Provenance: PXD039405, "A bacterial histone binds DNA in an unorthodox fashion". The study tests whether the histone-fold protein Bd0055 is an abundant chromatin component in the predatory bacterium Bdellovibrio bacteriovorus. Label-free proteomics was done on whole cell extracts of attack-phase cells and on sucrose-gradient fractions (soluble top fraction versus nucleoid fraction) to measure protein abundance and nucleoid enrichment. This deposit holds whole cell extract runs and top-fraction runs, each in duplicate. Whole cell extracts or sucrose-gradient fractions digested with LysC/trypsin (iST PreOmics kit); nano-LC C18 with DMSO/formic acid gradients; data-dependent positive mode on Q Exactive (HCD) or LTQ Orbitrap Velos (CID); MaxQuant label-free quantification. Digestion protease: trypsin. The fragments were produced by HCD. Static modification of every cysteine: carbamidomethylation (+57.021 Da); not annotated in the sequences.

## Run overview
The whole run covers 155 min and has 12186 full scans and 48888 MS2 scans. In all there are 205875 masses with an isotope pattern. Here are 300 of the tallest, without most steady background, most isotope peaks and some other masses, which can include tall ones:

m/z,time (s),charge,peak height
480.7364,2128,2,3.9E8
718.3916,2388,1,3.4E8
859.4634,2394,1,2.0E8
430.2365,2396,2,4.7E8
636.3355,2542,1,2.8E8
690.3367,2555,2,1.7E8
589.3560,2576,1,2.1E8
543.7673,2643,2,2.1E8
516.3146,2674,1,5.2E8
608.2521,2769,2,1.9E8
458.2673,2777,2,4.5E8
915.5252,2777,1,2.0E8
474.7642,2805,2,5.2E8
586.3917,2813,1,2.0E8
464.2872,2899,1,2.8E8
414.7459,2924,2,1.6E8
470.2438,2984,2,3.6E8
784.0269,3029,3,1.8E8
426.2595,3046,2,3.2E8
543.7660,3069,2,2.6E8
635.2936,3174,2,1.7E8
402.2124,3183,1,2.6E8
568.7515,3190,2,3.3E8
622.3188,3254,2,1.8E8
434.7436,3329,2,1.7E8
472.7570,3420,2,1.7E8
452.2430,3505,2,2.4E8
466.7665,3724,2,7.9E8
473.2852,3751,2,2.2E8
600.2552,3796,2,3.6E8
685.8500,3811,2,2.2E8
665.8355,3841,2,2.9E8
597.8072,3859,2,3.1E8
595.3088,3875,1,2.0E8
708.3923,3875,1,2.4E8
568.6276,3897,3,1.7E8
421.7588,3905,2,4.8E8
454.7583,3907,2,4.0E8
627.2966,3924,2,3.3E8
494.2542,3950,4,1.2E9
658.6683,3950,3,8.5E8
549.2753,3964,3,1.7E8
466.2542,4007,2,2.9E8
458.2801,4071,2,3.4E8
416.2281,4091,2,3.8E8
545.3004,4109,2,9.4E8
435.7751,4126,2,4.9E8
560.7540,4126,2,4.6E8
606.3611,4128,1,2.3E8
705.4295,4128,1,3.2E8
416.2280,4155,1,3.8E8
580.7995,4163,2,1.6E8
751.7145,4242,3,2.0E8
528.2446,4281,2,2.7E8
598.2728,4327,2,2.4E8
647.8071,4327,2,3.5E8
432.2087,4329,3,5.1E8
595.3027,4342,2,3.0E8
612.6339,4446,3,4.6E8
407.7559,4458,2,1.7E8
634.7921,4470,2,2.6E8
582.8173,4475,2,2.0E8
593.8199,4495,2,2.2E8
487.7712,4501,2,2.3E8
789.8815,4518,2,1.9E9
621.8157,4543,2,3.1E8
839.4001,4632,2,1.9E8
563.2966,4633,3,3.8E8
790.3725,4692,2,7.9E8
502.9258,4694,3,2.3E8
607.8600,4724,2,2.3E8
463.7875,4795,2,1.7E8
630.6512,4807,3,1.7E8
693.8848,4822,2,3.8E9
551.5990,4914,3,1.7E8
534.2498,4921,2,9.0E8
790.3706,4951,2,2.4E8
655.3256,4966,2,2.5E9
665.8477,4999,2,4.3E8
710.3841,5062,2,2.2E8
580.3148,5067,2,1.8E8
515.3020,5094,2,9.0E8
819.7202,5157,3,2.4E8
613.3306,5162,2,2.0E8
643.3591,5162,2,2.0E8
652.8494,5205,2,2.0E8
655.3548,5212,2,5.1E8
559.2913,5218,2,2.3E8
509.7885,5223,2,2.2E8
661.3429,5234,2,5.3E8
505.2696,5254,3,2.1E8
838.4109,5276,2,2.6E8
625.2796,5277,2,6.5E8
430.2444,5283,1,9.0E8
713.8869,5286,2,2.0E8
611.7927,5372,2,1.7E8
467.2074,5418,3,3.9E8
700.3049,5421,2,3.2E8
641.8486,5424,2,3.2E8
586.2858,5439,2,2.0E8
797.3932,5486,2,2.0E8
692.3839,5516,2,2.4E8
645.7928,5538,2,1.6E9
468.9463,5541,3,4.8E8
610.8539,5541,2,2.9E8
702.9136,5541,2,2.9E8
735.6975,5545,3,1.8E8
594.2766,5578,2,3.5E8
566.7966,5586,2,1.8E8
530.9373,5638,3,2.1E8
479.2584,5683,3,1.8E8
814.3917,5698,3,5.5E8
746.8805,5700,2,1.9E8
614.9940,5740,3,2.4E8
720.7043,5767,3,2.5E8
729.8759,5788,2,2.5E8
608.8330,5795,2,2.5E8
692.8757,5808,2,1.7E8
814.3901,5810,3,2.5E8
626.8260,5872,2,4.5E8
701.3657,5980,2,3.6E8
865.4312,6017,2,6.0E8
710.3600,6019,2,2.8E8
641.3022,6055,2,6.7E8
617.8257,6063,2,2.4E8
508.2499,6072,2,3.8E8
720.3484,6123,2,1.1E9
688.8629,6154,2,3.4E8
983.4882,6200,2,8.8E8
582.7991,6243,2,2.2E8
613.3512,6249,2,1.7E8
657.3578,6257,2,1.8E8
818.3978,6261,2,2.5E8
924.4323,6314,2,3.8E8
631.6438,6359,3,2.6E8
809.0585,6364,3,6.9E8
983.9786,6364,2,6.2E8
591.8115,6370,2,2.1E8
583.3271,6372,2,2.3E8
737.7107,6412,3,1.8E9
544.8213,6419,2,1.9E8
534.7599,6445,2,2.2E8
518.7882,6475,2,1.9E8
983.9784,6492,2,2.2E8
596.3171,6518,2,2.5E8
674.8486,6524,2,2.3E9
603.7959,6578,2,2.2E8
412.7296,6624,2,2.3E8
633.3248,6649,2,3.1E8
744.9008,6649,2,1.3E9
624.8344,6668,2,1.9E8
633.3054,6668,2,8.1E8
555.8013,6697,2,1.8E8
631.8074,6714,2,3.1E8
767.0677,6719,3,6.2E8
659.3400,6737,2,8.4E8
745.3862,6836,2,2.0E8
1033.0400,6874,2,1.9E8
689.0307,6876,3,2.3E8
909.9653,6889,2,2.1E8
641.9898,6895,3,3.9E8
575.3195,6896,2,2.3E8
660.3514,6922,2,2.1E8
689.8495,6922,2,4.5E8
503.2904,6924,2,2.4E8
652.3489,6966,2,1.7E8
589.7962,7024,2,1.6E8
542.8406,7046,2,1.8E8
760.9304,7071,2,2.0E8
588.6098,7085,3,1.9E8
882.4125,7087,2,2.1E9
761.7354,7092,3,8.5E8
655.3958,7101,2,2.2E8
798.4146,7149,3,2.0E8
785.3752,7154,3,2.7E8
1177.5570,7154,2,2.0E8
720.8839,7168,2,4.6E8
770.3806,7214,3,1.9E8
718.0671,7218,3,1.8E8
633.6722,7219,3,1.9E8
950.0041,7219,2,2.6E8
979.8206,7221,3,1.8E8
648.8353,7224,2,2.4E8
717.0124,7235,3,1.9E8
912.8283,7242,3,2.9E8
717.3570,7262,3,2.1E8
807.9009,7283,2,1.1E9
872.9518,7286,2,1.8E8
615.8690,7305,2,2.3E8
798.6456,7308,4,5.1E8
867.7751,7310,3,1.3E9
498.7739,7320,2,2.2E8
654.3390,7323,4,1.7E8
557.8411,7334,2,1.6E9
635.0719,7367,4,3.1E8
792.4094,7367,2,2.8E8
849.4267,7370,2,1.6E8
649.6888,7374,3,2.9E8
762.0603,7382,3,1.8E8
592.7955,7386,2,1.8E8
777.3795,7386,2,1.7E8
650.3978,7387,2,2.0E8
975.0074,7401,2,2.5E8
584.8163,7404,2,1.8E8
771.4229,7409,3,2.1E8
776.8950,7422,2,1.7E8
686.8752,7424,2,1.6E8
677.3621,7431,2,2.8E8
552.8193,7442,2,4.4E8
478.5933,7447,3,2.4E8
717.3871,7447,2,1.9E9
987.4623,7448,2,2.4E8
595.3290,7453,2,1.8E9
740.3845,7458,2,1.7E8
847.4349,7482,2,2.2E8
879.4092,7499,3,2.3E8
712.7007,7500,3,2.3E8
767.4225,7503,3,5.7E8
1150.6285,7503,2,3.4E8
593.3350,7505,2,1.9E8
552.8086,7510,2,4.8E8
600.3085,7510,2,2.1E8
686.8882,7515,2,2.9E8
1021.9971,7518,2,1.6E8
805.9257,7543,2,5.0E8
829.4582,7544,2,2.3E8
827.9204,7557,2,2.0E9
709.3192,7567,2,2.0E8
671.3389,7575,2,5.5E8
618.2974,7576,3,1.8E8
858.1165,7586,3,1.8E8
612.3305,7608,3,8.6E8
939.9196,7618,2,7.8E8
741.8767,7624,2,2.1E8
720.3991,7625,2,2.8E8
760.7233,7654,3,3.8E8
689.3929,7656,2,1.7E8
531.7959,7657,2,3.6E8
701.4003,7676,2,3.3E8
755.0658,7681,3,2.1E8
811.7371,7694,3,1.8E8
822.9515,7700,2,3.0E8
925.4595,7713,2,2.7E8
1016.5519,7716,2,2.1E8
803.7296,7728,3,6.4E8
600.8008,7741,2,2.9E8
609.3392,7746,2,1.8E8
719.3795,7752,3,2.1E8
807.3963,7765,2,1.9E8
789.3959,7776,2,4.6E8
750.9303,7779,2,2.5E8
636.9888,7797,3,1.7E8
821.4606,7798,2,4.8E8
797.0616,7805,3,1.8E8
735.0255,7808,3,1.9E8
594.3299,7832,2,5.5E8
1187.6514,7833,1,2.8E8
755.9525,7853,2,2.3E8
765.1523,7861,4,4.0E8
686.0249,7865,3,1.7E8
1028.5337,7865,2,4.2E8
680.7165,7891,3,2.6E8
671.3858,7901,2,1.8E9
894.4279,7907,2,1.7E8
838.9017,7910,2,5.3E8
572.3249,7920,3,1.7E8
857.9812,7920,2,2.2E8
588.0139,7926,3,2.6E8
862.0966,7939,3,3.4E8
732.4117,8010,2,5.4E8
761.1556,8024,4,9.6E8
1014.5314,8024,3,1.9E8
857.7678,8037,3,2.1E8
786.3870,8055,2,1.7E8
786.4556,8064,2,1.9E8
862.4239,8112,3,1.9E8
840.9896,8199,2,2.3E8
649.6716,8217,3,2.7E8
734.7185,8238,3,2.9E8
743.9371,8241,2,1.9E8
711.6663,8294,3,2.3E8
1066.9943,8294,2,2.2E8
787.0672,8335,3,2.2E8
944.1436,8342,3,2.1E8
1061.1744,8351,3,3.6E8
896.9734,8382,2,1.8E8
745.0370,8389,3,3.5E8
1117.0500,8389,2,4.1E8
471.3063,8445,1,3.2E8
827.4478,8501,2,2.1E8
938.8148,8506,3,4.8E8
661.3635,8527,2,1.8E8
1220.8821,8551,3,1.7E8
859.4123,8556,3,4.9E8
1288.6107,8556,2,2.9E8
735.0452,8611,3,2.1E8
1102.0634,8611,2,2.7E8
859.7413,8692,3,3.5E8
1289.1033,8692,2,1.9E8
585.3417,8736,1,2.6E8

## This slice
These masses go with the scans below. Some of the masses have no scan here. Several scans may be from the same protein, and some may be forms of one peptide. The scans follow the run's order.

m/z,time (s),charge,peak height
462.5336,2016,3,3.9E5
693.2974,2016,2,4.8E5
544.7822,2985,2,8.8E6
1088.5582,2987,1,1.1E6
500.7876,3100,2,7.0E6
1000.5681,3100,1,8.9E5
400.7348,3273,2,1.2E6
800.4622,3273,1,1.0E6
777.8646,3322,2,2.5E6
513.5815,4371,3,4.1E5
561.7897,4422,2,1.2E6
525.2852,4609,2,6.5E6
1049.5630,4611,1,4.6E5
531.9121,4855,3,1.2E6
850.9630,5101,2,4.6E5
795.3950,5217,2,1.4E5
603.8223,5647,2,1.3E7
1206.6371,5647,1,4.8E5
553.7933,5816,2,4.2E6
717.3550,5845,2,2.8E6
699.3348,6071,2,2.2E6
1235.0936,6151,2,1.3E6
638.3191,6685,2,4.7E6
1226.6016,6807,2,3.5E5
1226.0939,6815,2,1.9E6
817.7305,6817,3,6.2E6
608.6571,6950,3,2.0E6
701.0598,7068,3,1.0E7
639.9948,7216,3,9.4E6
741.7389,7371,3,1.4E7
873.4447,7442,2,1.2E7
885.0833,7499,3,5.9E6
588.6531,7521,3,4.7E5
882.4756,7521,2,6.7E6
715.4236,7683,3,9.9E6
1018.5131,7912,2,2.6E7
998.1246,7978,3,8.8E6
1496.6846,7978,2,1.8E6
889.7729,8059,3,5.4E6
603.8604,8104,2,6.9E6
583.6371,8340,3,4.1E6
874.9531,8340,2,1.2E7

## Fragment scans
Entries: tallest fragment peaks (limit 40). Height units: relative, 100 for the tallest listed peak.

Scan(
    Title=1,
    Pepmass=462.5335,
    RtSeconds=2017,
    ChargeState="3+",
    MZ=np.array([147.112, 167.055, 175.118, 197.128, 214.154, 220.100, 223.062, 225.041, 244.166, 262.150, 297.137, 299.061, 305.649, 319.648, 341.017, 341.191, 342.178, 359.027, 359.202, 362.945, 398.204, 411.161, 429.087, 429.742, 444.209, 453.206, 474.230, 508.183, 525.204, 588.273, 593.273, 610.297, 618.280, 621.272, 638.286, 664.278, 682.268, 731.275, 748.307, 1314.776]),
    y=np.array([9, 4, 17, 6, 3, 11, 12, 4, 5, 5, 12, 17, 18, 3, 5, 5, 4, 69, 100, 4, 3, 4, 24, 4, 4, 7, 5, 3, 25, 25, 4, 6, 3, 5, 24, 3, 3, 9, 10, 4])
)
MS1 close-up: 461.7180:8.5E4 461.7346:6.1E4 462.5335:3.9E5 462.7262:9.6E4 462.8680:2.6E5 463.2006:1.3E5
Best match: TGHDNLCNDPSR
Chance of being right: 0.99
Protein: Putative alcohol dehydrogenase I (adh, Q6MJG4)
Peak labels: y1 (175.118); y2 (262.150); b6(2+) (319.648); y3-H2O (341.191); y3-NH3 (342.178); y3 (359.202); b4 (411.161); y4 (474.230); b5-NH3 (508.183); b5 (525.204); y5 (588.273); b6 (638.286); y6-NH3 (731.275); y6 (748.307)

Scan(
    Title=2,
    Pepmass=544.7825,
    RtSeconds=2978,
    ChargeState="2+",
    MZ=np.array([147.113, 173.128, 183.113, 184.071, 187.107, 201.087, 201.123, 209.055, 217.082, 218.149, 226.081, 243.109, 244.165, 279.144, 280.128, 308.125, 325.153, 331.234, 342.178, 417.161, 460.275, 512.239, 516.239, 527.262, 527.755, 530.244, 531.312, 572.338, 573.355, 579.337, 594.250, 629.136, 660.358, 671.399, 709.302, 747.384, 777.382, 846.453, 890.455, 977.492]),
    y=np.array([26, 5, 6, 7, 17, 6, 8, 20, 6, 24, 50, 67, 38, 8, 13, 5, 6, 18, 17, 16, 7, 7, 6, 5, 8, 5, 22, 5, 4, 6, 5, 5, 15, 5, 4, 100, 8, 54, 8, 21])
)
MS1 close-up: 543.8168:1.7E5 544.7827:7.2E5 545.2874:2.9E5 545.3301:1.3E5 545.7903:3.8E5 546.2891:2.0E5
Best match: NQVSEAELAK
Chance of being right: 0.99
Protein: Survival protein SurA (surA, Q6MRQ7)
Peak labels: y1 (147.113); internal-VS (187.107); internal-EA (201.087); y2-NH3 (201.123); internal-SE (217.082); y2 (218.149); b2-NH3 (226.081); b2 (243.109); b3-NH3 (325.153); y3 (331.234); b3 (342.178); internal-SEAE (417.161); y4 (460.275); y5 (531.312); y6 (660.358); y7 (747.384); y8 (846.453)

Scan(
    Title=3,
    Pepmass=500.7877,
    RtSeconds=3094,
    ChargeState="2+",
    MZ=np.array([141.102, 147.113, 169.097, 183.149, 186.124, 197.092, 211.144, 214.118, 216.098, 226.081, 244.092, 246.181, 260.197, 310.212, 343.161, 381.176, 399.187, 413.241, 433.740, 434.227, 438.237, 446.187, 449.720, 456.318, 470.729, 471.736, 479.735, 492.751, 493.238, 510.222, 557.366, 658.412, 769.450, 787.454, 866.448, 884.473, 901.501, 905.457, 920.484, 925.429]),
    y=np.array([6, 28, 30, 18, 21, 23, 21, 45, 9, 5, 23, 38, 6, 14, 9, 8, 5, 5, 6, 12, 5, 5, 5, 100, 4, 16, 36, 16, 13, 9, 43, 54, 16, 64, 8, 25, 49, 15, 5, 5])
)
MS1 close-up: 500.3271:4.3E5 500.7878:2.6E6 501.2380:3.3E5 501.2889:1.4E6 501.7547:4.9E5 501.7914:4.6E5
Best match: VNETTPIVK
Chance of being right: 0.99
Protein: Survival protein SurA (surA, Q6MRQ7)
Peak labels: y1 (147.113); internal-PI-CO (183.149); a2 (186.124); b2-NH3 (197.092); internal-PI (211.144); b2 (214.118); internal-NE-CO (216.098); internal-NE-H2O (226.081); internal-NE (244.092); y2 (246.181); internal-PIV (310.212); b3 (343.161); internal-TTPI (413.241); internal-NETT (446.187); y4 (456.318); y5 (557.366); y6 (658.412); y7-H2O (769.450); y7 (787.454); y8-NH3 (884.473); y8 (901.501)

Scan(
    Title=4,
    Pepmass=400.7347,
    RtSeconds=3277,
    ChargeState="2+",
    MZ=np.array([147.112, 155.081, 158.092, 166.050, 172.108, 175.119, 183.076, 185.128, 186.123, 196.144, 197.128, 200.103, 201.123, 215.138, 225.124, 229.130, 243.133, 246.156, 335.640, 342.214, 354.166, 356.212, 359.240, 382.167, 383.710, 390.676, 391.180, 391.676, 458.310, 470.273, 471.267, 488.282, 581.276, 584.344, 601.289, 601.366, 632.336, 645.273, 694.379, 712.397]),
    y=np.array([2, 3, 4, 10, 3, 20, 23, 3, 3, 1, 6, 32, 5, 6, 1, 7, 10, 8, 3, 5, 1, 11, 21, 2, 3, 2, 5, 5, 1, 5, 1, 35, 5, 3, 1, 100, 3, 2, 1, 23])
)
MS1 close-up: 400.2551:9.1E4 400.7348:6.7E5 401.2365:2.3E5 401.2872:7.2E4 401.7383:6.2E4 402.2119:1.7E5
Best match: AQLEIAR
Chance of being right: 0.99
Protein: TatD related DNase (tatD, Q6MP26)
Peak labels: y1-NH3 (158.092); a2 (172.108); y1 (175.119); b2-NH3 (183.076); internal-IA (185.128); b2 (200.103); internal-LE-CO (215.138); internal-LE-H2O (225.124); y2-NH3 (229.130); internal-LE (243.133); y2 (246.156); y3-NH3 (342.214); y6-H2O(2+) (356.212); y3 (359.240); y4-H2O (470.273); y4 (488.282); y5-NH3 (584.344); y5 (601.366); y6-NH3 (712.397)

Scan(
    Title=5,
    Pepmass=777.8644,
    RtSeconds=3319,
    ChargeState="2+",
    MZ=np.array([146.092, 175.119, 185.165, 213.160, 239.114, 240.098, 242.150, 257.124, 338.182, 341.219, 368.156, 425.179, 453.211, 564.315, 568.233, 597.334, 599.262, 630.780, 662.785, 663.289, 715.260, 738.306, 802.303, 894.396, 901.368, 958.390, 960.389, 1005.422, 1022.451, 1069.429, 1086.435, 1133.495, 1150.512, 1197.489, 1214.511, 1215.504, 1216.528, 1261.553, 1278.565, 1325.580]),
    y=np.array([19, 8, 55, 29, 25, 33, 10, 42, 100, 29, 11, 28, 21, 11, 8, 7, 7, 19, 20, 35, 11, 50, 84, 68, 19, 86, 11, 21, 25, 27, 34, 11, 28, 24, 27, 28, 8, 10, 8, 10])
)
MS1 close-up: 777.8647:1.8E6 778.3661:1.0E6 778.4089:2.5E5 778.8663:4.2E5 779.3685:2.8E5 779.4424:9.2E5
Best match: VIQQQGVSM[Oxidation]DDYR
Chance of being right: 0.99
Protein: Survival protein SurA (surA, Q6MRQ7)
Peak labels: y1 (175.119); a2 (185.165); b2 (213.160); internal-IQ (242.150); internal-QQ (257.124); y2 (338.182); b3 (341.219); y3 (453.211); y4 (568.233); b5 (597.334); y11-H2O(2+) (662.785); y5 (715.260); y6-CH4SO (738.306); y6 (802.303); y8-CH4SO (894.396); y7 (901.368); y8 (958.390); y9-CH4SO (1022.451); y9-NH3 (1069.429); y9 (1086.435); y10-CH4SO (1150.512); y10-NH3 (1197.489); y10 (1214.511); y10 isotope (1215.504); y11-CH4SO (1278.565)

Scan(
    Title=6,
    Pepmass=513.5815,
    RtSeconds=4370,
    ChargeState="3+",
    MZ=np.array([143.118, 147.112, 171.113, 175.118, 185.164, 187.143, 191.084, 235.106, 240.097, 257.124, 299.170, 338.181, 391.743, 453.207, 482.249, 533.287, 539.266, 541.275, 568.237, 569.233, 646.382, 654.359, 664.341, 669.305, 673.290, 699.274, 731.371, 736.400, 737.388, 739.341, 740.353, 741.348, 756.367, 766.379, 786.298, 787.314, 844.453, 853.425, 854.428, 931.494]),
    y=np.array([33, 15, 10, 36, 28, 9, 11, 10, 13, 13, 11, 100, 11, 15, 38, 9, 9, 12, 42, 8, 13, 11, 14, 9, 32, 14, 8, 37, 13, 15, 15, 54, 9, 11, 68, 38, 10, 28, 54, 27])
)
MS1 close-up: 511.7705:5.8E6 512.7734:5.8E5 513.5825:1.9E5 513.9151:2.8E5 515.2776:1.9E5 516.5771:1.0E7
Relative to scan 5, this peptide measures about 15.99 Da lighter. Shared peaks include that scan's y1, y2, y3 and y4. Shifted by that mass: that scan's y5 to 699.274.
Best match: VIQQQGVSMDDYR
Chance of being right: 0.99
Protein: Survival protein SurA (surA, Q6MRQ7)
Peak labels: y1 (175.118); a2 (185.164); y2 (338.181); y3 (453.207); y4 (568.237); b6 (654.359); y5 (699.274); b7-NH3 (736.400)

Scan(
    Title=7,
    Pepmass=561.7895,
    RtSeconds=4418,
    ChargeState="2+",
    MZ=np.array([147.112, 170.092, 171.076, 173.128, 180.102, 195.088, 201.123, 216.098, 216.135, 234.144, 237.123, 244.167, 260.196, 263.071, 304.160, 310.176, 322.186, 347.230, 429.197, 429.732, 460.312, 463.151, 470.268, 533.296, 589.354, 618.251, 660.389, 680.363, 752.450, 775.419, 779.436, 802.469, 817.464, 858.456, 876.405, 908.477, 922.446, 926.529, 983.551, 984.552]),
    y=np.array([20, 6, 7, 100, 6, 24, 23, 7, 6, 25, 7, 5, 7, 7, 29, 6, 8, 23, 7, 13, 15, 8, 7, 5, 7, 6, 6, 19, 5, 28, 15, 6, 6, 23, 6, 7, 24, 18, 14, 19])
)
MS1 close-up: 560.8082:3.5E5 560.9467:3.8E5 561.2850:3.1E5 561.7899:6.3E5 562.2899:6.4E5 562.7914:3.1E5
Best match: SLM[Oxidation]DAEIISK
Chance of being right: 0.99
Protein: Survival protein SurA (surA, Q6MRQ7)
Peak labels: y1 (147.112); a2 (173.128); b2 (201.123); y2-H2O (216.135); y2 (234.144); internal-M[Oxidation]D (263.071); y6-NH3(2+) (322.186); y3 (347.230); internal-DAEI (429.197); y4 (460.312); internal-M[Oxidation]DAE (463.151); y5 (589.354); y6 (660.389); y7 (775.419); y8-CH4SO (858.456); y8 (922.446)

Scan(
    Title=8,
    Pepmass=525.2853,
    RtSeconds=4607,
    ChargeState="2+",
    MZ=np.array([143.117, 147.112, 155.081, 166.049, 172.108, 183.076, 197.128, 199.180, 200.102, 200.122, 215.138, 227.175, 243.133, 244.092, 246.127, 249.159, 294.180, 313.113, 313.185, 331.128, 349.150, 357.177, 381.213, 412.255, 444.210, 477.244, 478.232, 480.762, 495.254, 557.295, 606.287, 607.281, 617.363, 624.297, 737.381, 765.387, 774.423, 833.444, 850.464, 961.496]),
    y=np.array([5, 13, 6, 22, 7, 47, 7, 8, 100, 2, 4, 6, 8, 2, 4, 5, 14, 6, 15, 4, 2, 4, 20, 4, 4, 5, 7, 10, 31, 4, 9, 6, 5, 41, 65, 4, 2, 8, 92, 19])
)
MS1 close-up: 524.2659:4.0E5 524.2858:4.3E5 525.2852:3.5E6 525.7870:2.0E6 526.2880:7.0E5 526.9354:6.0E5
Best match: AQLLENSFK
Chance of being right: 0.99
Protein: Survival protein SurA (surA, Q6MRQ7)
Peak labels: y1 (147.112); a2 (172.108); b2-NH3 (183.076); internal-LL-CO (199.180); b2 (200.102); internal-LE-CO (215.138); internal-LL (227.175); internal-LE (243.133); internal-EN (244.092); y2 (294.180); b3 (313.185); internal-NSF (349.150); internal-LEN (357.177); y3 (381.213); internal-LENS (444.210); y4-H2O (477.244); y4-NH3 (478.232); y8-H2O(2+) (480.762); y4 (495.254); y5-H2O (606.287); y5 (624.297); y6 (737.381); y7-NH3 (833.444); y7 (850.464); y8-NH3 (961.496)

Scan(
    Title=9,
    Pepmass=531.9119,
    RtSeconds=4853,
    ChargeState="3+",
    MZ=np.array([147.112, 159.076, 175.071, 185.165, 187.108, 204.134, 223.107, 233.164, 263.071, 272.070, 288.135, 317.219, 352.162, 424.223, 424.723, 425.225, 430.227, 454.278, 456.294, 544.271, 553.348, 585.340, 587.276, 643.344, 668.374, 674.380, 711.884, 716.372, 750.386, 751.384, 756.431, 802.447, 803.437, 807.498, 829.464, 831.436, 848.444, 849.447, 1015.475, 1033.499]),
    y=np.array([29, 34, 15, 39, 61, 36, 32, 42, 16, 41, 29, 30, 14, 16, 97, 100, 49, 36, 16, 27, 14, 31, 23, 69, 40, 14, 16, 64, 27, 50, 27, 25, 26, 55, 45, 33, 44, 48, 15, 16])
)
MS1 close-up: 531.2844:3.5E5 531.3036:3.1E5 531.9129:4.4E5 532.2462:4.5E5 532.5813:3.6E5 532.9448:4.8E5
Best match: no peptide assigned

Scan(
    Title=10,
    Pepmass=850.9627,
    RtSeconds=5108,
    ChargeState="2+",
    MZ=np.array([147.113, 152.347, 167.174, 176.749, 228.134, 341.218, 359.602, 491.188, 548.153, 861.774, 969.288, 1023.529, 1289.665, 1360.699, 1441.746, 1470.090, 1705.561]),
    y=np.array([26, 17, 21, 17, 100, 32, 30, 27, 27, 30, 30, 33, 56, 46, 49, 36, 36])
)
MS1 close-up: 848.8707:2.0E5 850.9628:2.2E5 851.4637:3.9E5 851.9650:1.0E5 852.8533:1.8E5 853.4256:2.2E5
Best match: LNLAVTNDRVESELK
Chance of being right: 0.90
Protein: Survival protein SurA (surA, Q6MRQ7)
Peak labels: y1 (147.113); b2 (228.134); b3 (341.218); y11 (1289.665); y12 (1360.699); b13 (1441.746)

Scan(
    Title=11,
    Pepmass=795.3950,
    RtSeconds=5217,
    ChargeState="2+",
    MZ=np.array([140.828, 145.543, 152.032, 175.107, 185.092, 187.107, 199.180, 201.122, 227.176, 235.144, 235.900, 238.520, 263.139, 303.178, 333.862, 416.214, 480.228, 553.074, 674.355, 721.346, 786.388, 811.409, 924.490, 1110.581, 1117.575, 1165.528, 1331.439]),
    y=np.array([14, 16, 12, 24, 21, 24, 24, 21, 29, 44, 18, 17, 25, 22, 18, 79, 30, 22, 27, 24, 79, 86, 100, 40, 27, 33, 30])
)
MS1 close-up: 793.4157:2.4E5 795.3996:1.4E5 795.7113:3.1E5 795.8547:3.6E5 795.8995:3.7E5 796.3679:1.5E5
Best match: EVNHWLHELEAGR
Chance of being right: 0.90
Protein: Putative alcohol dehydrogenase I (adh, Q6MJG4)
Peak labels: a2 (201.122); y3 (303.178); b4 (480.228); y6 (674.355); p-H2O(2+) (786.388); y7 (811.409); y8 (924.490); y9 (1110.581)

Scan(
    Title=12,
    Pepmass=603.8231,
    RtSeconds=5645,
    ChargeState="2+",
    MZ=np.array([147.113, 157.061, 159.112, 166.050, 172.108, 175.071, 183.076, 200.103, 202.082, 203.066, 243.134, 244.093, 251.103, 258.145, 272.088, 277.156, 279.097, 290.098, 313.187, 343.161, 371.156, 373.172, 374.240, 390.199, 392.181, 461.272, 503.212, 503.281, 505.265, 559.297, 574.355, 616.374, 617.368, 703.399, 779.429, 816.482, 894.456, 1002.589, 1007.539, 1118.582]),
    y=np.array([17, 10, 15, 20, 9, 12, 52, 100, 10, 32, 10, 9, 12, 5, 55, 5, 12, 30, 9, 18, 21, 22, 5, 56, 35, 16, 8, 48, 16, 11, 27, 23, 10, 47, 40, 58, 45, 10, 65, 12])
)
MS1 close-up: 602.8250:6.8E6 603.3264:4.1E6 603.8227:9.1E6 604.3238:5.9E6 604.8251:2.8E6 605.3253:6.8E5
Best match: AQLDYLINEK
Chance of being right: 0.99
Protein: Survival protein SurA (surA, Q6MRQ7)
Peak labels: y1 (147.113); a2 (172.108); b2-NH3 (183.076); b2 (200.103); internal-NE (244.093); internal-DY-CO (251.103); y2-H2O (258.145); internal-YL (277.156); internal-DY (279.097); b3 (313.187); y3-NH3 (373.172); y3 (390.199); internal-LDY (392.181); y4 (503.281); internal-LDYL (505.265); y9-H2O(2+) (559.297); y6 (779.429); y7 (894.456); y8 (1007.539); y9-NH3 (1118.582)

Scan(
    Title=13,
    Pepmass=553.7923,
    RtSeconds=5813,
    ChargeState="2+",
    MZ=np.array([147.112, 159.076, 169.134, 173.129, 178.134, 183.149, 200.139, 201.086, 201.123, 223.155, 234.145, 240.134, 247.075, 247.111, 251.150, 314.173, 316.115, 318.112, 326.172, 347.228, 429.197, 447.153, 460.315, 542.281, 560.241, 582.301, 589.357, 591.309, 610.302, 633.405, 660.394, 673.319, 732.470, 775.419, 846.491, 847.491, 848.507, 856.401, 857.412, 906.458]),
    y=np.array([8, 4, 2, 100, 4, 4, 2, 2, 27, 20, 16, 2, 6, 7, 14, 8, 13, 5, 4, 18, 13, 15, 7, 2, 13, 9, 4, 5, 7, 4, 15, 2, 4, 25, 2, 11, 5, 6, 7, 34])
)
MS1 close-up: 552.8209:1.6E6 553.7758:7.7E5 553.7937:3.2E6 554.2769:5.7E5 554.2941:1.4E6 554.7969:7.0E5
Relative to scan 7, the neutral mass is about 15.99 Da lighter. Recurring here: that scan's b2, y1, y2, y3, y4, y5, y6 and y7. Shifted by that mass: scan 7's y8 to 906.458.
Best match: SLMDAEIISK
Chance of being right: 0.99
Protein: Survival protein SurA (surA, Q6MRQ7)
Peak labels: y1 (147.112); a2 (173.129); internal-AE (201.086); b2 (201.123); y2 (234.145); internal-MD (247.075); internal-AEI (314.173); internal-DAE (316.115); internal-MDA (318.112); y3 (347.228); internal-DAEI (429.197); internal-MDAE (447.153); y4 (460.315); y5 (589.357); y6 (660.394); y7 (775.419); y8 (906.458)

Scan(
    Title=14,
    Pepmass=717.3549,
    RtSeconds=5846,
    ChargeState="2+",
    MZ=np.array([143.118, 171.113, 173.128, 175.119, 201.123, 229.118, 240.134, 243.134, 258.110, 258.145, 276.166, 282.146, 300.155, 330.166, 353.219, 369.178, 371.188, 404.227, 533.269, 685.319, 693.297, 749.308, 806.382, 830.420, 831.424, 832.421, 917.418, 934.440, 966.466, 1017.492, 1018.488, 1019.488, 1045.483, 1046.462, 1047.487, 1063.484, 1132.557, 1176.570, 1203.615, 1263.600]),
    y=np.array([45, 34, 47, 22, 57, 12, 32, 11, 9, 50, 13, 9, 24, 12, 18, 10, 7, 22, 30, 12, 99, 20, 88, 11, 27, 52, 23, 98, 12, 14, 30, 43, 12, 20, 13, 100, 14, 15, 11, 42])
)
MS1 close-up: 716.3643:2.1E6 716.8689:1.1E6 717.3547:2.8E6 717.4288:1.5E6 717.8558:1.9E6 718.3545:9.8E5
Best match: GISLEQLCEQTR
Chance of being right: 0.99
Protein: TatD related DNase (tatD, Q6MP26)
Peak labels: a2 (143.118); b2 (171.113); internal-IS-CO (173.128); y1 (175.119); internal-IS (201.123); b3-H2O (240.134); internal-LE (243.134); internal-EQ (258.110); b3 (258.145); y2 (276.166); internal-SLE (330.166); b4-H2O (353.219); y3 (404.227); y4 (533.269); y5 (693.297); y6 (806.382); y7-NH3 (917.418); y7 (934.440); y8-H2O (1045.483); y8-NH3 (1046.462); y8 (1063.484); y9 (1176.570); y10 (1263.600)

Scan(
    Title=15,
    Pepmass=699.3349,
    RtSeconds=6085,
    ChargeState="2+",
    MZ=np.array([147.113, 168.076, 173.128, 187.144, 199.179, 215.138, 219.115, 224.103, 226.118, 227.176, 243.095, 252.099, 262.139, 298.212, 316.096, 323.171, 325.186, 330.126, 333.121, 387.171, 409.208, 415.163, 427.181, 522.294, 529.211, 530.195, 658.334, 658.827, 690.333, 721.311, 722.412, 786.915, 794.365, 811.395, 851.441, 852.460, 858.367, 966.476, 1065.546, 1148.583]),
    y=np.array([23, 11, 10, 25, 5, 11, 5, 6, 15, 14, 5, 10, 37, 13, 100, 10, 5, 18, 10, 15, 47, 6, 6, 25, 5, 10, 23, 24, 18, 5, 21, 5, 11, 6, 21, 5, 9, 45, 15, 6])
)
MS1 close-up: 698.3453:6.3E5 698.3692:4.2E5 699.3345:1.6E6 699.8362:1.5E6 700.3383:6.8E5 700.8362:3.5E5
Best match: QGM[Oxidation]VDESLLFDK
Chance of being right: 0.99
Protein: Survival protein SurA (surA, Q6MRQ7)
Peak labels: y1 (147.113); b2-H2O (168.076); internal-LL-CO (199.179); internal-LL (227.176); y2 (262.139); b3-NH3 (316.096); b3 (333.121); y3 (409.208); b4-NH3 (415.163); y4 (522.294); b5-H2O (529.211); b5-NH3 (530.195); p-H2O(2+) (690.333); y6 (722.412); y7 (851.441); b8-H2O (858.367); y8 (966.476); y9 (1065.546); y10-CH4SO (1148.583)

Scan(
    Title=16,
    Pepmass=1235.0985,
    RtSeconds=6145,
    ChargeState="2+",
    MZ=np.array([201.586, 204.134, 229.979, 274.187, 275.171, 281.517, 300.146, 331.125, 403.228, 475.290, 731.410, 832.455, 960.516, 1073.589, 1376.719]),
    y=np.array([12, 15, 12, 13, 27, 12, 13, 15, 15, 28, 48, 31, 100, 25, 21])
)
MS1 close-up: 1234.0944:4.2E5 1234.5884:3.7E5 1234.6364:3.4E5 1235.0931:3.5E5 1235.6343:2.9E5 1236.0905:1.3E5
Best match: SDGALGM[Oxidation]GGSSGSNSLLGATGAQSLAGK picked at isotope +2
Chance of being right: 0.90
Protein: Protein-export membrane protein SecG (secG, Q6MP31)
Peak labels: y2 (204.134); y3 (275.171); b4 (331.125); y5 (475.290); y8 (731.410); y9 (832.455); y11 (960.516); y12 (1073.589)

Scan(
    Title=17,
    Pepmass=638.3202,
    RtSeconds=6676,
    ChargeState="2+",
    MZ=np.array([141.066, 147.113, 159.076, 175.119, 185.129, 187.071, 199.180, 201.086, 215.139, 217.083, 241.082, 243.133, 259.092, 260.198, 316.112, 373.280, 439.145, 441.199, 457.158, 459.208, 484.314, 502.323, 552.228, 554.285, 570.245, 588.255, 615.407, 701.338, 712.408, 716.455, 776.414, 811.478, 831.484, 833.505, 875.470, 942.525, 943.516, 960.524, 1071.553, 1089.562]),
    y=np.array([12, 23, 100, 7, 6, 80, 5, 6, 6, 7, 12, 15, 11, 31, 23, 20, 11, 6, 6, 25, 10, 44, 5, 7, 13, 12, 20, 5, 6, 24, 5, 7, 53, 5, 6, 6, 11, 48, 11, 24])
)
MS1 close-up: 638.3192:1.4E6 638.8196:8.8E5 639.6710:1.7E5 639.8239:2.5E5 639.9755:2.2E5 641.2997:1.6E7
Best match: DAEEDTIEILK
Chance of being right: 0.99
Protein: TatD related DNase (tatD, Q6MP26)
Peak labels: y1 (147.113); a2 (159.076); b2 (187.071); internal-AE (201.086); internal-TI (215.139); internal-DT (217.083); internal-EE-H2O (241.082); internal-IE (243.133); internal-EE (259.092); y2 (260.198); b3 (316.112); y3 (373.280); internal-EDTI (459.208); y4-H2O (484.314); y4 (502.323); y5 (615.407); y6 (716.455); y7 (831.484); y8 (960.524); y9-H2O (1071.553); y9 (1089.562)

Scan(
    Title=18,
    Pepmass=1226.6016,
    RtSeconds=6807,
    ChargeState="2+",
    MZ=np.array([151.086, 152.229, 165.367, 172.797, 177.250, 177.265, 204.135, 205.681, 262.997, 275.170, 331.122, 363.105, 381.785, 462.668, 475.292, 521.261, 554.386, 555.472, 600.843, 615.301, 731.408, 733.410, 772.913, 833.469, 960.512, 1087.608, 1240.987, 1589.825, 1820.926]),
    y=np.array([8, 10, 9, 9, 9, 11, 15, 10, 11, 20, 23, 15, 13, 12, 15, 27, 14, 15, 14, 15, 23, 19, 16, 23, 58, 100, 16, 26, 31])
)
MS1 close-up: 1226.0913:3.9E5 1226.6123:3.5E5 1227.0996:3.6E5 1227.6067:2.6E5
Best match: SDGALGMGGSSGSNSLLGATGAQSLAGK picked at isotope +1
Chance of being right: 0.45
Other possibilities: SDGALGM[Oxidation]GGASGSNSLLGATGAQSLAGK picked at isotope +1, probability 0.15
Protein: Protein-export membrane protein SecG (secG, Q6MP31), if the peptide is right
Peak labels (best match): y2 (204.135); y3 (275.170); b4 (331.122); y5 (475.292); y8 (731.408); y11 (960.512)

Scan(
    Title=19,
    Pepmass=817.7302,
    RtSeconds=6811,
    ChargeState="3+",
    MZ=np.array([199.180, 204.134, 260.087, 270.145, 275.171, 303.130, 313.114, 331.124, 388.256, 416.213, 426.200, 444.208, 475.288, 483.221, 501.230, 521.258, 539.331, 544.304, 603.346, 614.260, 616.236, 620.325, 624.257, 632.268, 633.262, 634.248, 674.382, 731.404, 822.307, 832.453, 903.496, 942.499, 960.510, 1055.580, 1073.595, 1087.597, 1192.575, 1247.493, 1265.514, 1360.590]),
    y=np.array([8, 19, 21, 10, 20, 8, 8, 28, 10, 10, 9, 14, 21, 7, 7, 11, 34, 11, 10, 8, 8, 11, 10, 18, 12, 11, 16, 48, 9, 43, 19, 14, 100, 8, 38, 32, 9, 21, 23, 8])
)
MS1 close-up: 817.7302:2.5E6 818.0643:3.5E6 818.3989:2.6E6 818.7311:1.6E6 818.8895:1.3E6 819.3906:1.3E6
Best match: SDGALGMGGSSGSNSLLGATGAQSLAGK
Chance of being right: 0.99
Protein: Protein-export membrane protein SecG (secG, Q6MP31)
Peak labels: y2 (204.134); b3 (260.087); y3 (275.171); a4 (303.130); b4-H2O (313.114); b4 (331.124); y4 (388.256); a5 (416.213); b5-H2O (426.200); b5 (444.208); y5 (475.288); b6-H2O (483.221); b6 (501.230); y6 (603.346); b7-H2O (614.260); b7 (632.268); y7 (674.382); y8 (731.404); y9 (832.453); y10 (903.496); y11-H2O (942.499); y11 (960.510); y12-H2O (1055.580); y12 (1073.595); b15-H2O (1247.493); b15 (1265.514); b16-H2O (1360.590)

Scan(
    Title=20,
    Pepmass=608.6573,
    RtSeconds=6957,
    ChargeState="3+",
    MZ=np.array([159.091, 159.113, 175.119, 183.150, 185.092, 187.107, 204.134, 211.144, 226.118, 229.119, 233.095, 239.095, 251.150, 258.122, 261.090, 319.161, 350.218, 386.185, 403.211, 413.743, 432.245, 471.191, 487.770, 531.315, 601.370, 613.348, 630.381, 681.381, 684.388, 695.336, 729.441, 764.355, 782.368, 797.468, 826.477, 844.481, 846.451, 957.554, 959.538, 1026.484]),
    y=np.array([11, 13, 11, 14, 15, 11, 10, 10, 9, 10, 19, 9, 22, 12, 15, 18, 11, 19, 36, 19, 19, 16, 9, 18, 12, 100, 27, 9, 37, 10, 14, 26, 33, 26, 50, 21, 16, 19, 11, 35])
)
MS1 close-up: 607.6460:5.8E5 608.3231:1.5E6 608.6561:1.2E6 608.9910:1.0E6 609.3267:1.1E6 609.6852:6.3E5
Best match: IHVETDSPFLAPIPMR picked at isotope +1
Chance of being right: 0.99
Protein: TatD related DNase (tatD, Q6MP26)
Peak labels: y1 (175.119); internal-PI-CO (183.150); internal-SP (185.092); internal-PI (211.144); internal-VE (229.119); b2 (251.150); b3 (350.218); y3-NH3 (386.185); y3 (403.211); y5 (613.348); y6 (684.388); b6 (695.336); b7-H2O (764.355); b7 (782.368); y7 (797.468); b9 (1026.484)

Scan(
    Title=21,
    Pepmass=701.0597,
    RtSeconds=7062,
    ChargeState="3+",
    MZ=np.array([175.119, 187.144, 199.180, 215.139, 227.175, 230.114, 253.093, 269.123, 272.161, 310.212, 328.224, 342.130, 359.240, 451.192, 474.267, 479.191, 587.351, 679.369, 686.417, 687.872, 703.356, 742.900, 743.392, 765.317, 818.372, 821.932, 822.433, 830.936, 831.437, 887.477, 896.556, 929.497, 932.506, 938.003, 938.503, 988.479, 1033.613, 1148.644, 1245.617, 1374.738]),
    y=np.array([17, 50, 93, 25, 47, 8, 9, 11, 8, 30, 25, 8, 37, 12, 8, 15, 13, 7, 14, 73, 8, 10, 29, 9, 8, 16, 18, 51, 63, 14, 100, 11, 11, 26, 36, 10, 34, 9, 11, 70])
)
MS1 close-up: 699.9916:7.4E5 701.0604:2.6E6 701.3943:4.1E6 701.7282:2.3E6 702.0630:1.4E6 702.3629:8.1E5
Best match: IITIGTQPEDHPIVLDIAR
Chance of being right: 0.99
Protein: TatD related DNase (tatD, Q6MP26)
Peak labels: y1 (175.119); internal-IT-CO (187.144); a2 (199.180); internal-IT (215.139); b2 (227.175); internal-TQ (230.114); internal-DH (253.093); internal-TIG (272.161); b3-H2O (310.212); b3 (328.224); internal-PED (342.130); y3 (359.240); y4 (474.267); internal-PEDH (479.191); y5 (587.351); y6 (686.417); y12(2+) (687.872); y13-H2O(2+) (742.900); y13-NH3(2+) (743.392); y15-H2O(2+) (821.932); y15-H2O(2+) isotope (822.433); y15(2+) (830.936); y15(2+) isotope (831.437); y16(2+) (887.477); y8 (896.556); y17-NH3(2+) (929.497); y17(2+) (938.003); y17(2+) isotope (938.503); y9 (1033.613); y10 (1148.644); y12 (1374.738)

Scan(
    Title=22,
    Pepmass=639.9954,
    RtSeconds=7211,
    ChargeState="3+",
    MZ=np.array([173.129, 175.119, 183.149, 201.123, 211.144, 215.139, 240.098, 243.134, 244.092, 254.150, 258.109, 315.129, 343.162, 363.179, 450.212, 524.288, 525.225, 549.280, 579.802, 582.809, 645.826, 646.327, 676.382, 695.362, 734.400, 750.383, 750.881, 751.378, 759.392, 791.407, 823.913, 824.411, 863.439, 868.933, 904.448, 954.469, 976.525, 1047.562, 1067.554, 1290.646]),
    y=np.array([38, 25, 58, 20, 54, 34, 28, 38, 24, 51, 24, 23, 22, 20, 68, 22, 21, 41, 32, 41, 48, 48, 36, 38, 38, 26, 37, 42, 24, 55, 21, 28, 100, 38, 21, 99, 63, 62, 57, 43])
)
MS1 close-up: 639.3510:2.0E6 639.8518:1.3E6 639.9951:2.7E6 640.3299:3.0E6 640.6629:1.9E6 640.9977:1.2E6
Best match: unidentified

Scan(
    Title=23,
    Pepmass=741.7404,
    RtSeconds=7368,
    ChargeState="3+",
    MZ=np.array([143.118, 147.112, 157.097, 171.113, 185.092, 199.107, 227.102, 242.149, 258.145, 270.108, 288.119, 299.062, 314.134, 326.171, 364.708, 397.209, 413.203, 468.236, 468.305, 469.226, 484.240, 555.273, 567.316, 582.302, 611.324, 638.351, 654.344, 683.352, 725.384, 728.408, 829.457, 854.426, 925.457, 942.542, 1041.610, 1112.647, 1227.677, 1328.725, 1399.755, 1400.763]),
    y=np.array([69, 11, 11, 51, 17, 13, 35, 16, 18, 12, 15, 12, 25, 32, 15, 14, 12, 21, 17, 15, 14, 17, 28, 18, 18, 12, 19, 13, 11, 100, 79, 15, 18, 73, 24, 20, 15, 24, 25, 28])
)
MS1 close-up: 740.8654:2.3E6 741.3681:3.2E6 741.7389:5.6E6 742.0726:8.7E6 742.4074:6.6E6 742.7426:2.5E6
Best match: GISPEVAAVATDAVLTPYHAIK
Chance of being right: 0.99
Protein: Putative alcohol dehydrogenase I (adh, Q6MJG4)
Peak labels: a2 (143.118); y1 (147.112); internal-SP-CO (157.097); b2 (171.113); internal-SP (185.092); internal-TP (199.107); internal-PE (227.102); internal-VAA (242.149); b3 (258.145); internal-ATD-H2O (270.108); internal-ATD (288.119); internal-SPE (314.134); internal-PEV (326.171); y6(2+) (364.708); internal-PEVA (397.209); internal-SPEV (413.203); b5 (484.240); internal-PEVAAV (567.316); internal-PYHAI (582.302); b7 (654.344); b8 (725.384); y6 (728.408); y7 (829.457); y8 (942.542); y9 (1041.610); y10 (1112.647); y11 (1227.677); y12 (1328.725); y13 (1399.755); y13 isotope (1400.763)

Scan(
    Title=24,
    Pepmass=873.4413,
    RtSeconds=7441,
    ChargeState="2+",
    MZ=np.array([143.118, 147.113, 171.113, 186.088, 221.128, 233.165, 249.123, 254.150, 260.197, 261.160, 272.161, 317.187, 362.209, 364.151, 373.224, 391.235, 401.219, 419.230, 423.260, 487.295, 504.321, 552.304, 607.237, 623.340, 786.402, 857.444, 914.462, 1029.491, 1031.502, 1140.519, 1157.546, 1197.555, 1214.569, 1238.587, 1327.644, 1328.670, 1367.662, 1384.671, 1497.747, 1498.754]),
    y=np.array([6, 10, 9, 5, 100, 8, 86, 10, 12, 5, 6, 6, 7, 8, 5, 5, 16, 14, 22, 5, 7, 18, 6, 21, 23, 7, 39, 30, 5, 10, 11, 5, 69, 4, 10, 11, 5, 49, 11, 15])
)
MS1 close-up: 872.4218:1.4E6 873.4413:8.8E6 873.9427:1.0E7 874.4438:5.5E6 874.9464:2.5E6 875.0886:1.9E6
Best match: TFIGLGQDGAYAEYLK
Chance of being right: 0.99
Protein: Putative alcohol dehydrogenase I (adh, Q6MJG4)
Peak labels: internal-IG-CO (143.118); y1 (147.113); internal-IG (171.113); internal-GQ (186.088); a2 (221.128); internal-FI-CO (233.165); b2 (249.123); y2 (260.197); internal-FI (261.160); b3 (362.209); internal-YAE (364.151); a4 (391.235); b4-H2O (401.219); b4 (419.230); y3 (423.260); y4 (552.304); y5 (623.340); y6 (786.402); y7 (857.444); y8 (914.462); y9 (1029.491); y10-NH3 (1140.519); y10 (1157.546); y11-NH3 (1197.555); y11 (1214.569); y12 (1327.644); y13-NH3 (1367.662); y13 (1384.671); y14 (1497.747); y14 isotope (1498.754)

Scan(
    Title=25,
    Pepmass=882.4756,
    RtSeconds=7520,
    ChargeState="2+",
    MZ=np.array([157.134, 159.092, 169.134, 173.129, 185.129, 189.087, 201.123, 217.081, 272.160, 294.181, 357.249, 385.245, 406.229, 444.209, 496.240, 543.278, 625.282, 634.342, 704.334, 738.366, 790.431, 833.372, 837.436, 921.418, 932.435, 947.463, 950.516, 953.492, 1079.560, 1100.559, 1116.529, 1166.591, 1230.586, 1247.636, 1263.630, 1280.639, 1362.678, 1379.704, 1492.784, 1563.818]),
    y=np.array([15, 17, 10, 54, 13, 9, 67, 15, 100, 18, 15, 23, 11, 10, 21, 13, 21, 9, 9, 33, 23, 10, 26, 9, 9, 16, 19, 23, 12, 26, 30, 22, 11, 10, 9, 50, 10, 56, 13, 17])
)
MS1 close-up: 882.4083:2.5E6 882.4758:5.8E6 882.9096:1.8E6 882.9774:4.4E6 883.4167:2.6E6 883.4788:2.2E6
Best match: TVAIVNSELVLESDFK
Chance of being right: 0.99
Protein: Survival protein SurA (surA, Q6MRQ7)
Peak labels: internal-AI-CO (157.134); a2 (173.129); internal-AI (185.129); b2 (201.123); b3 (272.160); y2 (294.181); a4 (357.249); b4 (385.245); internal-NSEL (444.209); y4 (496.240); y5 (625.282); y6 (738.366); y7 (837.436); y8 (950.516); y9 (1079.560); y10 (1166.591); y11 (1280.639); y12-NH3 (1362.678); y12 (1379.704); y13 (1492.784); y14 (1563.818)
Further peaks fit a co-eluting peptide: SEEGNFFYGVEVASTK, charge 2, m/z 882.41; its peaks: b2 (217.081); y4 (406.229); y6 (634.342); y8 (790.431); y9 (953.492); y10 (1100.559); y11 (1247.636)

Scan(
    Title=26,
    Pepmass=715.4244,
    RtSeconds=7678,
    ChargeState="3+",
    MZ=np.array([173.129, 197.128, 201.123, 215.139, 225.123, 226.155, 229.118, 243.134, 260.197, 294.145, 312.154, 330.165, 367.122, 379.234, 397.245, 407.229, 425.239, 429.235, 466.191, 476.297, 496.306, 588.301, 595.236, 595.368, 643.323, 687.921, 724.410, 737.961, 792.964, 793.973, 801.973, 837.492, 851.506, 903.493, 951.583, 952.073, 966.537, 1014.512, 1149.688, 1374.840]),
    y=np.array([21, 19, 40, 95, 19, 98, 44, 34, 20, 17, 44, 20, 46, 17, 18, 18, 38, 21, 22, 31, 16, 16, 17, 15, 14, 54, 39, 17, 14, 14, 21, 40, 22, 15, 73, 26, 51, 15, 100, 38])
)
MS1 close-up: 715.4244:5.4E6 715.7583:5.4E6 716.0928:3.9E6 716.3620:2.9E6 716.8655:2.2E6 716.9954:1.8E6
Best match: ELSLVEVPKPTPGPLDVILK
Chance of being right: 0.65
Other possibilities: ELSLVDIPKPTPGPLDVILK, probability 0.25
Protein: Putative alcohol dehydrogenase I (adh, Q6MJG4), if the peptide is right
Peak labels (best match): internal-LS-CO (173.129); internal-VP (197.128); internal-LS (201.123); a2 (215.139); b2-H2O (225.123); internal-PK (226.155); internal-VE (229.118); b2 (243.134); y2 (260.197); b3-H2O (312.154); b3 (330.165); b4-H2O (425.239); internal-SLVE (429.235); y9(2+) (476.297); y13(2+) (687.921); y15-H2O(2+) (792.964); y15(2+) (801.973); y16(2+) (851.506); y9 (951.583); y11 (1149.688); y13 (1374.840)

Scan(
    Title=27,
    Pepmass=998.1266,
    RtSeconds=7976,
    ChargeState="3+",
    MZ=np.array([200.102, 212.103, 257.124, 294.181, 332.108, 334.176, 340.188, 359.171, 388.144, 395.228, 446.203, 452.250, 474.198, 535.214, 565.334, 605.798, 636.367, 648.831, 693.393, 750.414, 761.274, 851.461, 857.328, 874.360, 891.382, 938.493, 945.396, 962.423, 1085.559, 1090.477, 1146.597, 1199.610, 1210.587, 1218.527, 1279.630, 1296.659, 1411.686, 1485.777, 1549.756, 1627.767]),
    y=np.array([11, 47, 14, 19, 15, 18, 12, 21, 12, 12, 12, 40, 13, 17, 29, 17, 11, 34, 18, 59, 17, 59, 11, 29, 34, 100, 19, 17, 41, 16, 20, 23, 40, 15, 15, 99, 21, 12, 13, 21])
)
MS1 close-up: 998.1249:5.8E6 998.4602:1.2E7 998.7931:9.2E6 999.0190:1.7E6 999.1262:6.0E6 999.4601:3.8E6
Best match: SGENFENLAQQFSEDPNFSTGGALGTFK
Chance of being right: 0.99
Protein: Survival protein SurA (surA, Q6MRQ7)
Peak labels: internal-AQ (200.102); internal-PN (212.103); internal-QQ (257.124); y2 (294.181); internal-SED (332.108); internal-PNF (359.171); b4 (388.144); y3 (395.228); internal-PNFS (446.203); y4 (452.250); internal-DPNF (474.198); b5 (535.214); y5 (565.334); y6 (636.367); y13(2+) (648.831); y7 (693.393); y8 (750.414); b7-NH3 (761.274); y9 (851.461); b8-NH3 (874.360); b8 (891.382); y10 (938.493); b9-NH3 (945.396); b9 (962.423); y11 (1085.559); b10 (1090.477); y12 (1199.610); b11 (1218.527); y13-NH3 (1279.630); y13 (1296.659); y14 (1411.686); y16 (1627.767)

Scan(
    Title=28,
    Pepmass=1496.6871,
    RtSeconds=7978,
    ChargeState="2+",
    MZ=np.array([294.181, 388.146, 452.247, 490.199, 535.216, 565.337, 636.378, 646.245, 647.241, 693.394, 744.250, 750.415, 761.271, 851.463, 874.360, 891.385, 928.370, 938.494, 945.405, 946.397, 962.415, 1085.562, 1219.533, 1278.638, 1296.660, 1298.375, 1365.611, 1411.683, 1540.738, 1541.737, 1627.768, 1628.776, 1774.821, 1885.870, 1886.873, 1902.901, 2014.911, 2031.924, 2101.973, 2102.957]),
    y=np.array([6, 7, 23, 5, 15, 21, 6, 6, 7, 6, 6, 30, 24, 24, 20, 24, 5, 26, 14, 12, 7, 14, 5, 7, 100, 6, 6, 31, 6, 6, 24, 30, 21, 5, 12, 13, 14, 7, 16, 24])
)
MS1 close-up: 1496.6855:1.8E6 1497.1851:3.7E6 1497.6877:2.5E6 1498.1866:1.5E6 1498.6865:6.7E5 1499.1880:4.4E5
The same neutral mass as scan 27, at another charge and at about the same time. Recurring here: that scan's y7, y8, y9, y10, y11, y13, y14 and y16.
Best match: SGENFENLAQQFSEDPNFSTGGALGTFK
Chance of being right: 0.99
Protein: Survival protein SurA (surA, Q6MRQ7)
Peak labels: y2 (294.181); b4 (388.146); y4 (452.247); b5 (535.216); y5 (565.337); y6 (636.378); b6-H2O (646.245); b6-NH3 (647.241); y7 (693.394); y8 (750.415); b7-NH3 (761.271); y9 (851.463); b8-NH3 (874.360); b8 (891.385); y10 (938.494); b9-NH3 (945.405); b9 (962.415); y11 (1085.562); y13-H2O (1278.638); y13 (1296.660); b12 (1365.611); y14 (1411.683); y15 (1540.738); y15 isotope (1541.737); y16 (1627.768); y16 isotope (1628.776); y17 (1774.821); y18-NH3 (1885.870); y18 (1902.901); y20 (2101.973)

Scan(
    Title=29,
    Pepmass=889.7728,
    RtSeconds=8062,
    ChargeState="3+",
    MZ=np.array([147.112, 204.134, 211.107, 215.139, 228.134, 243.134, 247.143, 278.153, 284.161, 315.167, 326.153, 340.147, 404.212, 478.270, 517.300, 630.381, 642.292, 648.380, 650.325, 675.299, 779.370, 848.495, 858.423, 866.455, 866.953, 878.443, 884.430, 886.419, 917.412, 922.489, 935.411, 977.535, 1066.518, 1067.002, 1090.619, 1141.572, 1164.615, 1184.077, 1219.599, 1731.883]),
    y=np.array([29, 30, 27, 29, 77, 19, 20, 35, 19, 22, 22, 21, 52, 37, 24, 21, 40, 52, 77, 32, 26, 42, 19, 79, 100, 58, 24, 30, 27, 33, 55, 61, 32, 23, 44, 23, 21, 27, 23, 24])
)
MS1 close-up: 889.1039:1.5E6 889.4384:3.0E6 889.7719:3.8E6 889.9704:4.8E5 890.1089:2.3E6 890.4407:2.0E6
Best match: VQASFWGTHVEMQELYELIAEGK picked at isotope +2
Chance of being right: 0.90
Protein: Putative alcohol dehydrogenase I (adh, Q6MJG4)
Peak labels: y1 (147.112); y2 (204.134); b2-NH3 (211.107); b2 (228.134); y3-H2O (315.167); y4 (404.212); y5 (517.300); y6 (630.381); y15-NH3(2+) (886.419); y8 (922.489); y10 (1164.615); y20(2+) (1184.077); y21(2+) (1219.599)
Further peaks fit a co-eluting peptide: ITGSDSNPYPPMSTQLESLGISIMK, charge 3, m/z 889.44; its peaks: b2 (215.139); y2 (278.153); y4 (478.270); b7 (675.299); y8 (848.495); b9 (935.411); y9 (977.535); y10 (1090.619)

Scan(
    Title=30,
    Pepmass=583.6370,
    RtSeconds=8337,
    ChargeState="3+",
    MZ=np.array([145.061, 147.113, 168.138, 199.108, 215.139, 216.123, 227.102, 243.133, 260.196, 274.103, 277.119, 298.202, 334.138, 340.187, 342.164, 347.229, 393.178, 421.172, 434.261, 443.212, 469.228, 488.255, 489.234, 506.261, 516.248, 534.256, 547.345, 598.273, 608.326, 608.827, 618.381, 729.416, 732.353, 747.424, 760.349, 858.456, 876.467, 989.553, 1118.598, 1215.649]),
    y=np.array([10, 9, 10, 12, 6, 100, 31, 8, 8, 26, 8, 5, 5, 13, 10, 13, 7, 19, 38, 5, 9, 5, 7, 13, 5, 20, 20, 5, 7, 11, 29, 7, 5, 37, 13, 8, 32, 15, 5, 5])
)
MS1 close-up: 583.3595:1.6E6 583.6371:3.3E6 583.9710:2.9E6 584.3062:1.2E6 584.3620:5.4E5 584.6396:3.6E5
Best match: SGEFLPEIEEAISSLK
Chance of being right: 0.99
Protein: Survival protein SurA (surA, Q6MRQ7)
Peak labels: b2 (145.061); y1 (147.113); internal-PE-CO (199.108); internal-EI-CO (215.139); internal-PE (227.102); internal-EI (243.133); y2 (260.196); b3 (274.103); internal-EF (277.119); internal-GEF (334.138); internal-LPE (340.187); y3 (347.229); a4 (393.178); b4 (421.172); y4 (434.261); internal-IEEA (443.212); internal-PEIE (469.228); a5 (506.261); b5-H2O (516.248); b5 (534.256); y5 (547.345); internal-PEIEE (598.273); y11(2+) (608.326); y6 (618.381); y7-H2O (729.416); a7 (732.353); y7 (747.424); b7 (760.349); y8-H2O (858.456); y8 (876.467); y9 (989.553); y10 (1118.598); y11 (1215.649)

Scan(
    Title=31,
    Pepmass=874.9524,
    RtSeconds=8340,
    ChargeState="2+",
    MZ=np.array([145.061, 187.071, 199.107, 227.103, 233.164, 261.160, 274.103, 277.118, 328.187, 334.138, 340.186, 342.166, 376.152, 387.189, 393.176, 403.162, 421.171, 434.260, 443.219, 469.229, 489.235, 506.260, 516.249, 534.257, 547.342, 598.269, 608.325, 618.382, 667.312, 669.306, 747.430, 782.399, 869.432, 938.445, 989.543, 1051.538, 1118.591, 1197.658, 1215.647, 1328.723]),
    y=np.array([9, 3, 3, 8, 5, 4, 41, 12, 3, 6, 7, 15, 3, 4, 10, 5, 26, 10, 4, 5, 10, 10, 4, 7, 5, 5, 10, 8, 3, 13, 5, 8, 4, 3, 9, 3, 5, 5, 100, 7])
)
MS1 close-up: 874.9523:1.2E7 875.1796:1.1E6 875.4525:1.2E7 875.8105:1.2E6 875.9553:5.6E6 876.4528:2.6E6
Same neutral mass as scan 30, in a different charge state and at about the same time. The peaks in common include that scan's y4, y5, y6, y7, y9, y10, y11 and y11(2+).
Best match: SGEFLPEIEEAISSLK
Chance of being right: 0.99
Protein: Survival protein SurA (surA, Q6MRQ7)
Peak labels: b2 (145.061); internal-GE (187.071); internal-PE-CO (199.107); internal-PE (227.103); internal-FL-CO (233.164); internal-FL (261.160); b3 (274.103); internal-EF (277.118); internal-GEF (334.138); internal-LPE (340.186); a4 (393.176); b4-H2O (403.162); b4 (421.171); y4 (434.260); internal-PEIE (469.229); a5 (506.260); b5-H2O (516.249); b5 (534.257); y5 (547.342); internal-PEIEE (598.269); y11(2+) (608.325); y6 (618.382); internal-PEIEEA (669.306); y7 (747.430); y9 (989.543); y10 (1118.591); y11 (1215.647); y12 (1328.723)

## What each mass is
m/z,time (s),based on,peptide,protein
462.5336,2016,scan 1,TGHDNLCNDPSR,adh
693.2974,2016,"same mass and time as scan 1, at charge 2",TGHDNLCNDPSR,adh
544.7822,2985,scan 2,NQVSEAELAK,surA
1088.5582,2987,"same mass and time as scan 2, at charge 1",NQVSEAELAK,surA
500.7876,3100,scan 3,VNETTPIVK,surA
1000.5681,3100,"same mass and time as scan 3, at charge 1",VNETTPIVK,surA
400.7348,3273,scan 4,AQLEIAR,tatD
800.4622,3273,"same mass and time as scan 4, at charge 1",AQLEIAR,tatD
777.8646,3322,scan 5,VIQQQGVSM[Oxidation]DDYR,surA
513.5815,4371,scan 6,VIQQQGVSMDDYR,surA
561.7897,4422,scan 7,SLM[Oxidation]DAEIISK,surA
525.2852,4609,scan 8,AQLLENSFK,surA
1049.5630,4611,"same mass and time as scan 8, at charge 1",AQLLENSFK,surA
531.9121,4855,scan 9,no label,-
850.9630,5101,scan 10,LNLAVTNDRVESELK,surA
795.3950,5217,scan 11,EVNHWLHELEAGR,adh
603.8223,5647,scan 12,AQLDYLINEK,surA
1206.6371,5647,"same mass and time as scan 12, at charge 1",AQLDYLINEK,surA
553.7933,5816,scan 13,SLMDAEIISK,surA
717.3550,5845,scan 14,GISLEQLCEQTR,tatD
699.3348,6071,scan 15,QGM[Oxidation]VDESLLFDK,surA
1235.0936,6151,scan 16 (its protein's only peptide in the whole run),SDGALGM[Oxidation]GGSSGSNSLLGATGAQSLAGK picked at isotope +2,secG (rests on one peptide)
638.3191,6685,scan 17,DAEEDTIEILK,tatD
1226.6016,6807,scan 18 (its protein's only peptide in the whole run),SDGALGMGGSSGSNSLLGATGAQSLAGK picked at isotope +1 (only a guess),"secG, if the peptide is right (rests on one peptide)"
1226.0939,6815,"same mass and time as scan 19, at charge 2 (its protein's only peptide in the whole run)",SDGALGMGGSSGSNSLLGATGAQSLAGK,secG (rests on one peptide)
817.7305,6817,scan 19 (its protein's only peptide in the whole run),SDGALGMGGSSGSNSLLGATGAQSLAGK,secG (rests on one peptide)
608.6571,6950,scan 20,IHVETDSPFLAPIPMR picked at isotope +1,tatD
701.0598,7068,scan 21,IITIGTQPEDHPIVLDIAR,tatD
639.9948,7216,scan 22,no label,-
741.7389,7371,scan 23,GISPEVAAVATDAVLTPYHAIK,adh
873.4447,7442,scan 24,TFIGLGQDGAYAEYLK,adh
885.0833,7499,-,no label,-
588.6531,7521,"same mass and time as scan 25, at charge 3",TVAIVNSELVLESDFK,surA
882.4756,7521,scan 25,TVAIVNSELVLESDFK,surA
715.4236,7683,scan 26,ELSLVEVPKPTPGPLDVILK (uncertain),"adh, if the peptide is right"
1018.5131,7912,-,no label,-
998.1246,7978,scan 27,SGENFENLAQQFSEDPNFSTGGALGTFK,surA
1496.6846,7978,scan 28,SGENFENLAQQFSEDPNFSTGGALGTFK,surA
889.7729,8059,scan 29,VQASFWGTHVEMQELYELIAEGK picked at isotope +2,adh
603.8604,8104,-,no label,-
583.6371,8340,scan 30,SGEFLPEIEEAISSLK,surA
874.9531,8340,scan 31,SGEFLPEIEEAISSLK,surA

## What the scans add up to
- Scans 1, 11, 23, 24 and 29: 5 peptides of Putative alcohol dehydrogenase I (adh, Q6MJG4). These scans cover residues 98-125, 137-158, 277-299 and 311-323 of its 332 residues. Scan 26 may belong here too.
- Scans 2, 3, 5, 6, 7, 8, 10, 12, 13, 15, 25, 27, 28, 30 and 31: 11 peptides of Survival protein SurA (surA, Q6MRQ7). These scans cover residues 15-30, 39-50, 61-70, 79-93, 99-121, 132-141, 197-249 and 279-287 of its 307 residues.
- Scans 4, 14, 17, 20 and 21: 5 peptides of TatD related DNase (tatD, Q6MP26). These scans cover residues 32-50, 113-119, 131-141, 197-212 and 233-244 of its 256 residues.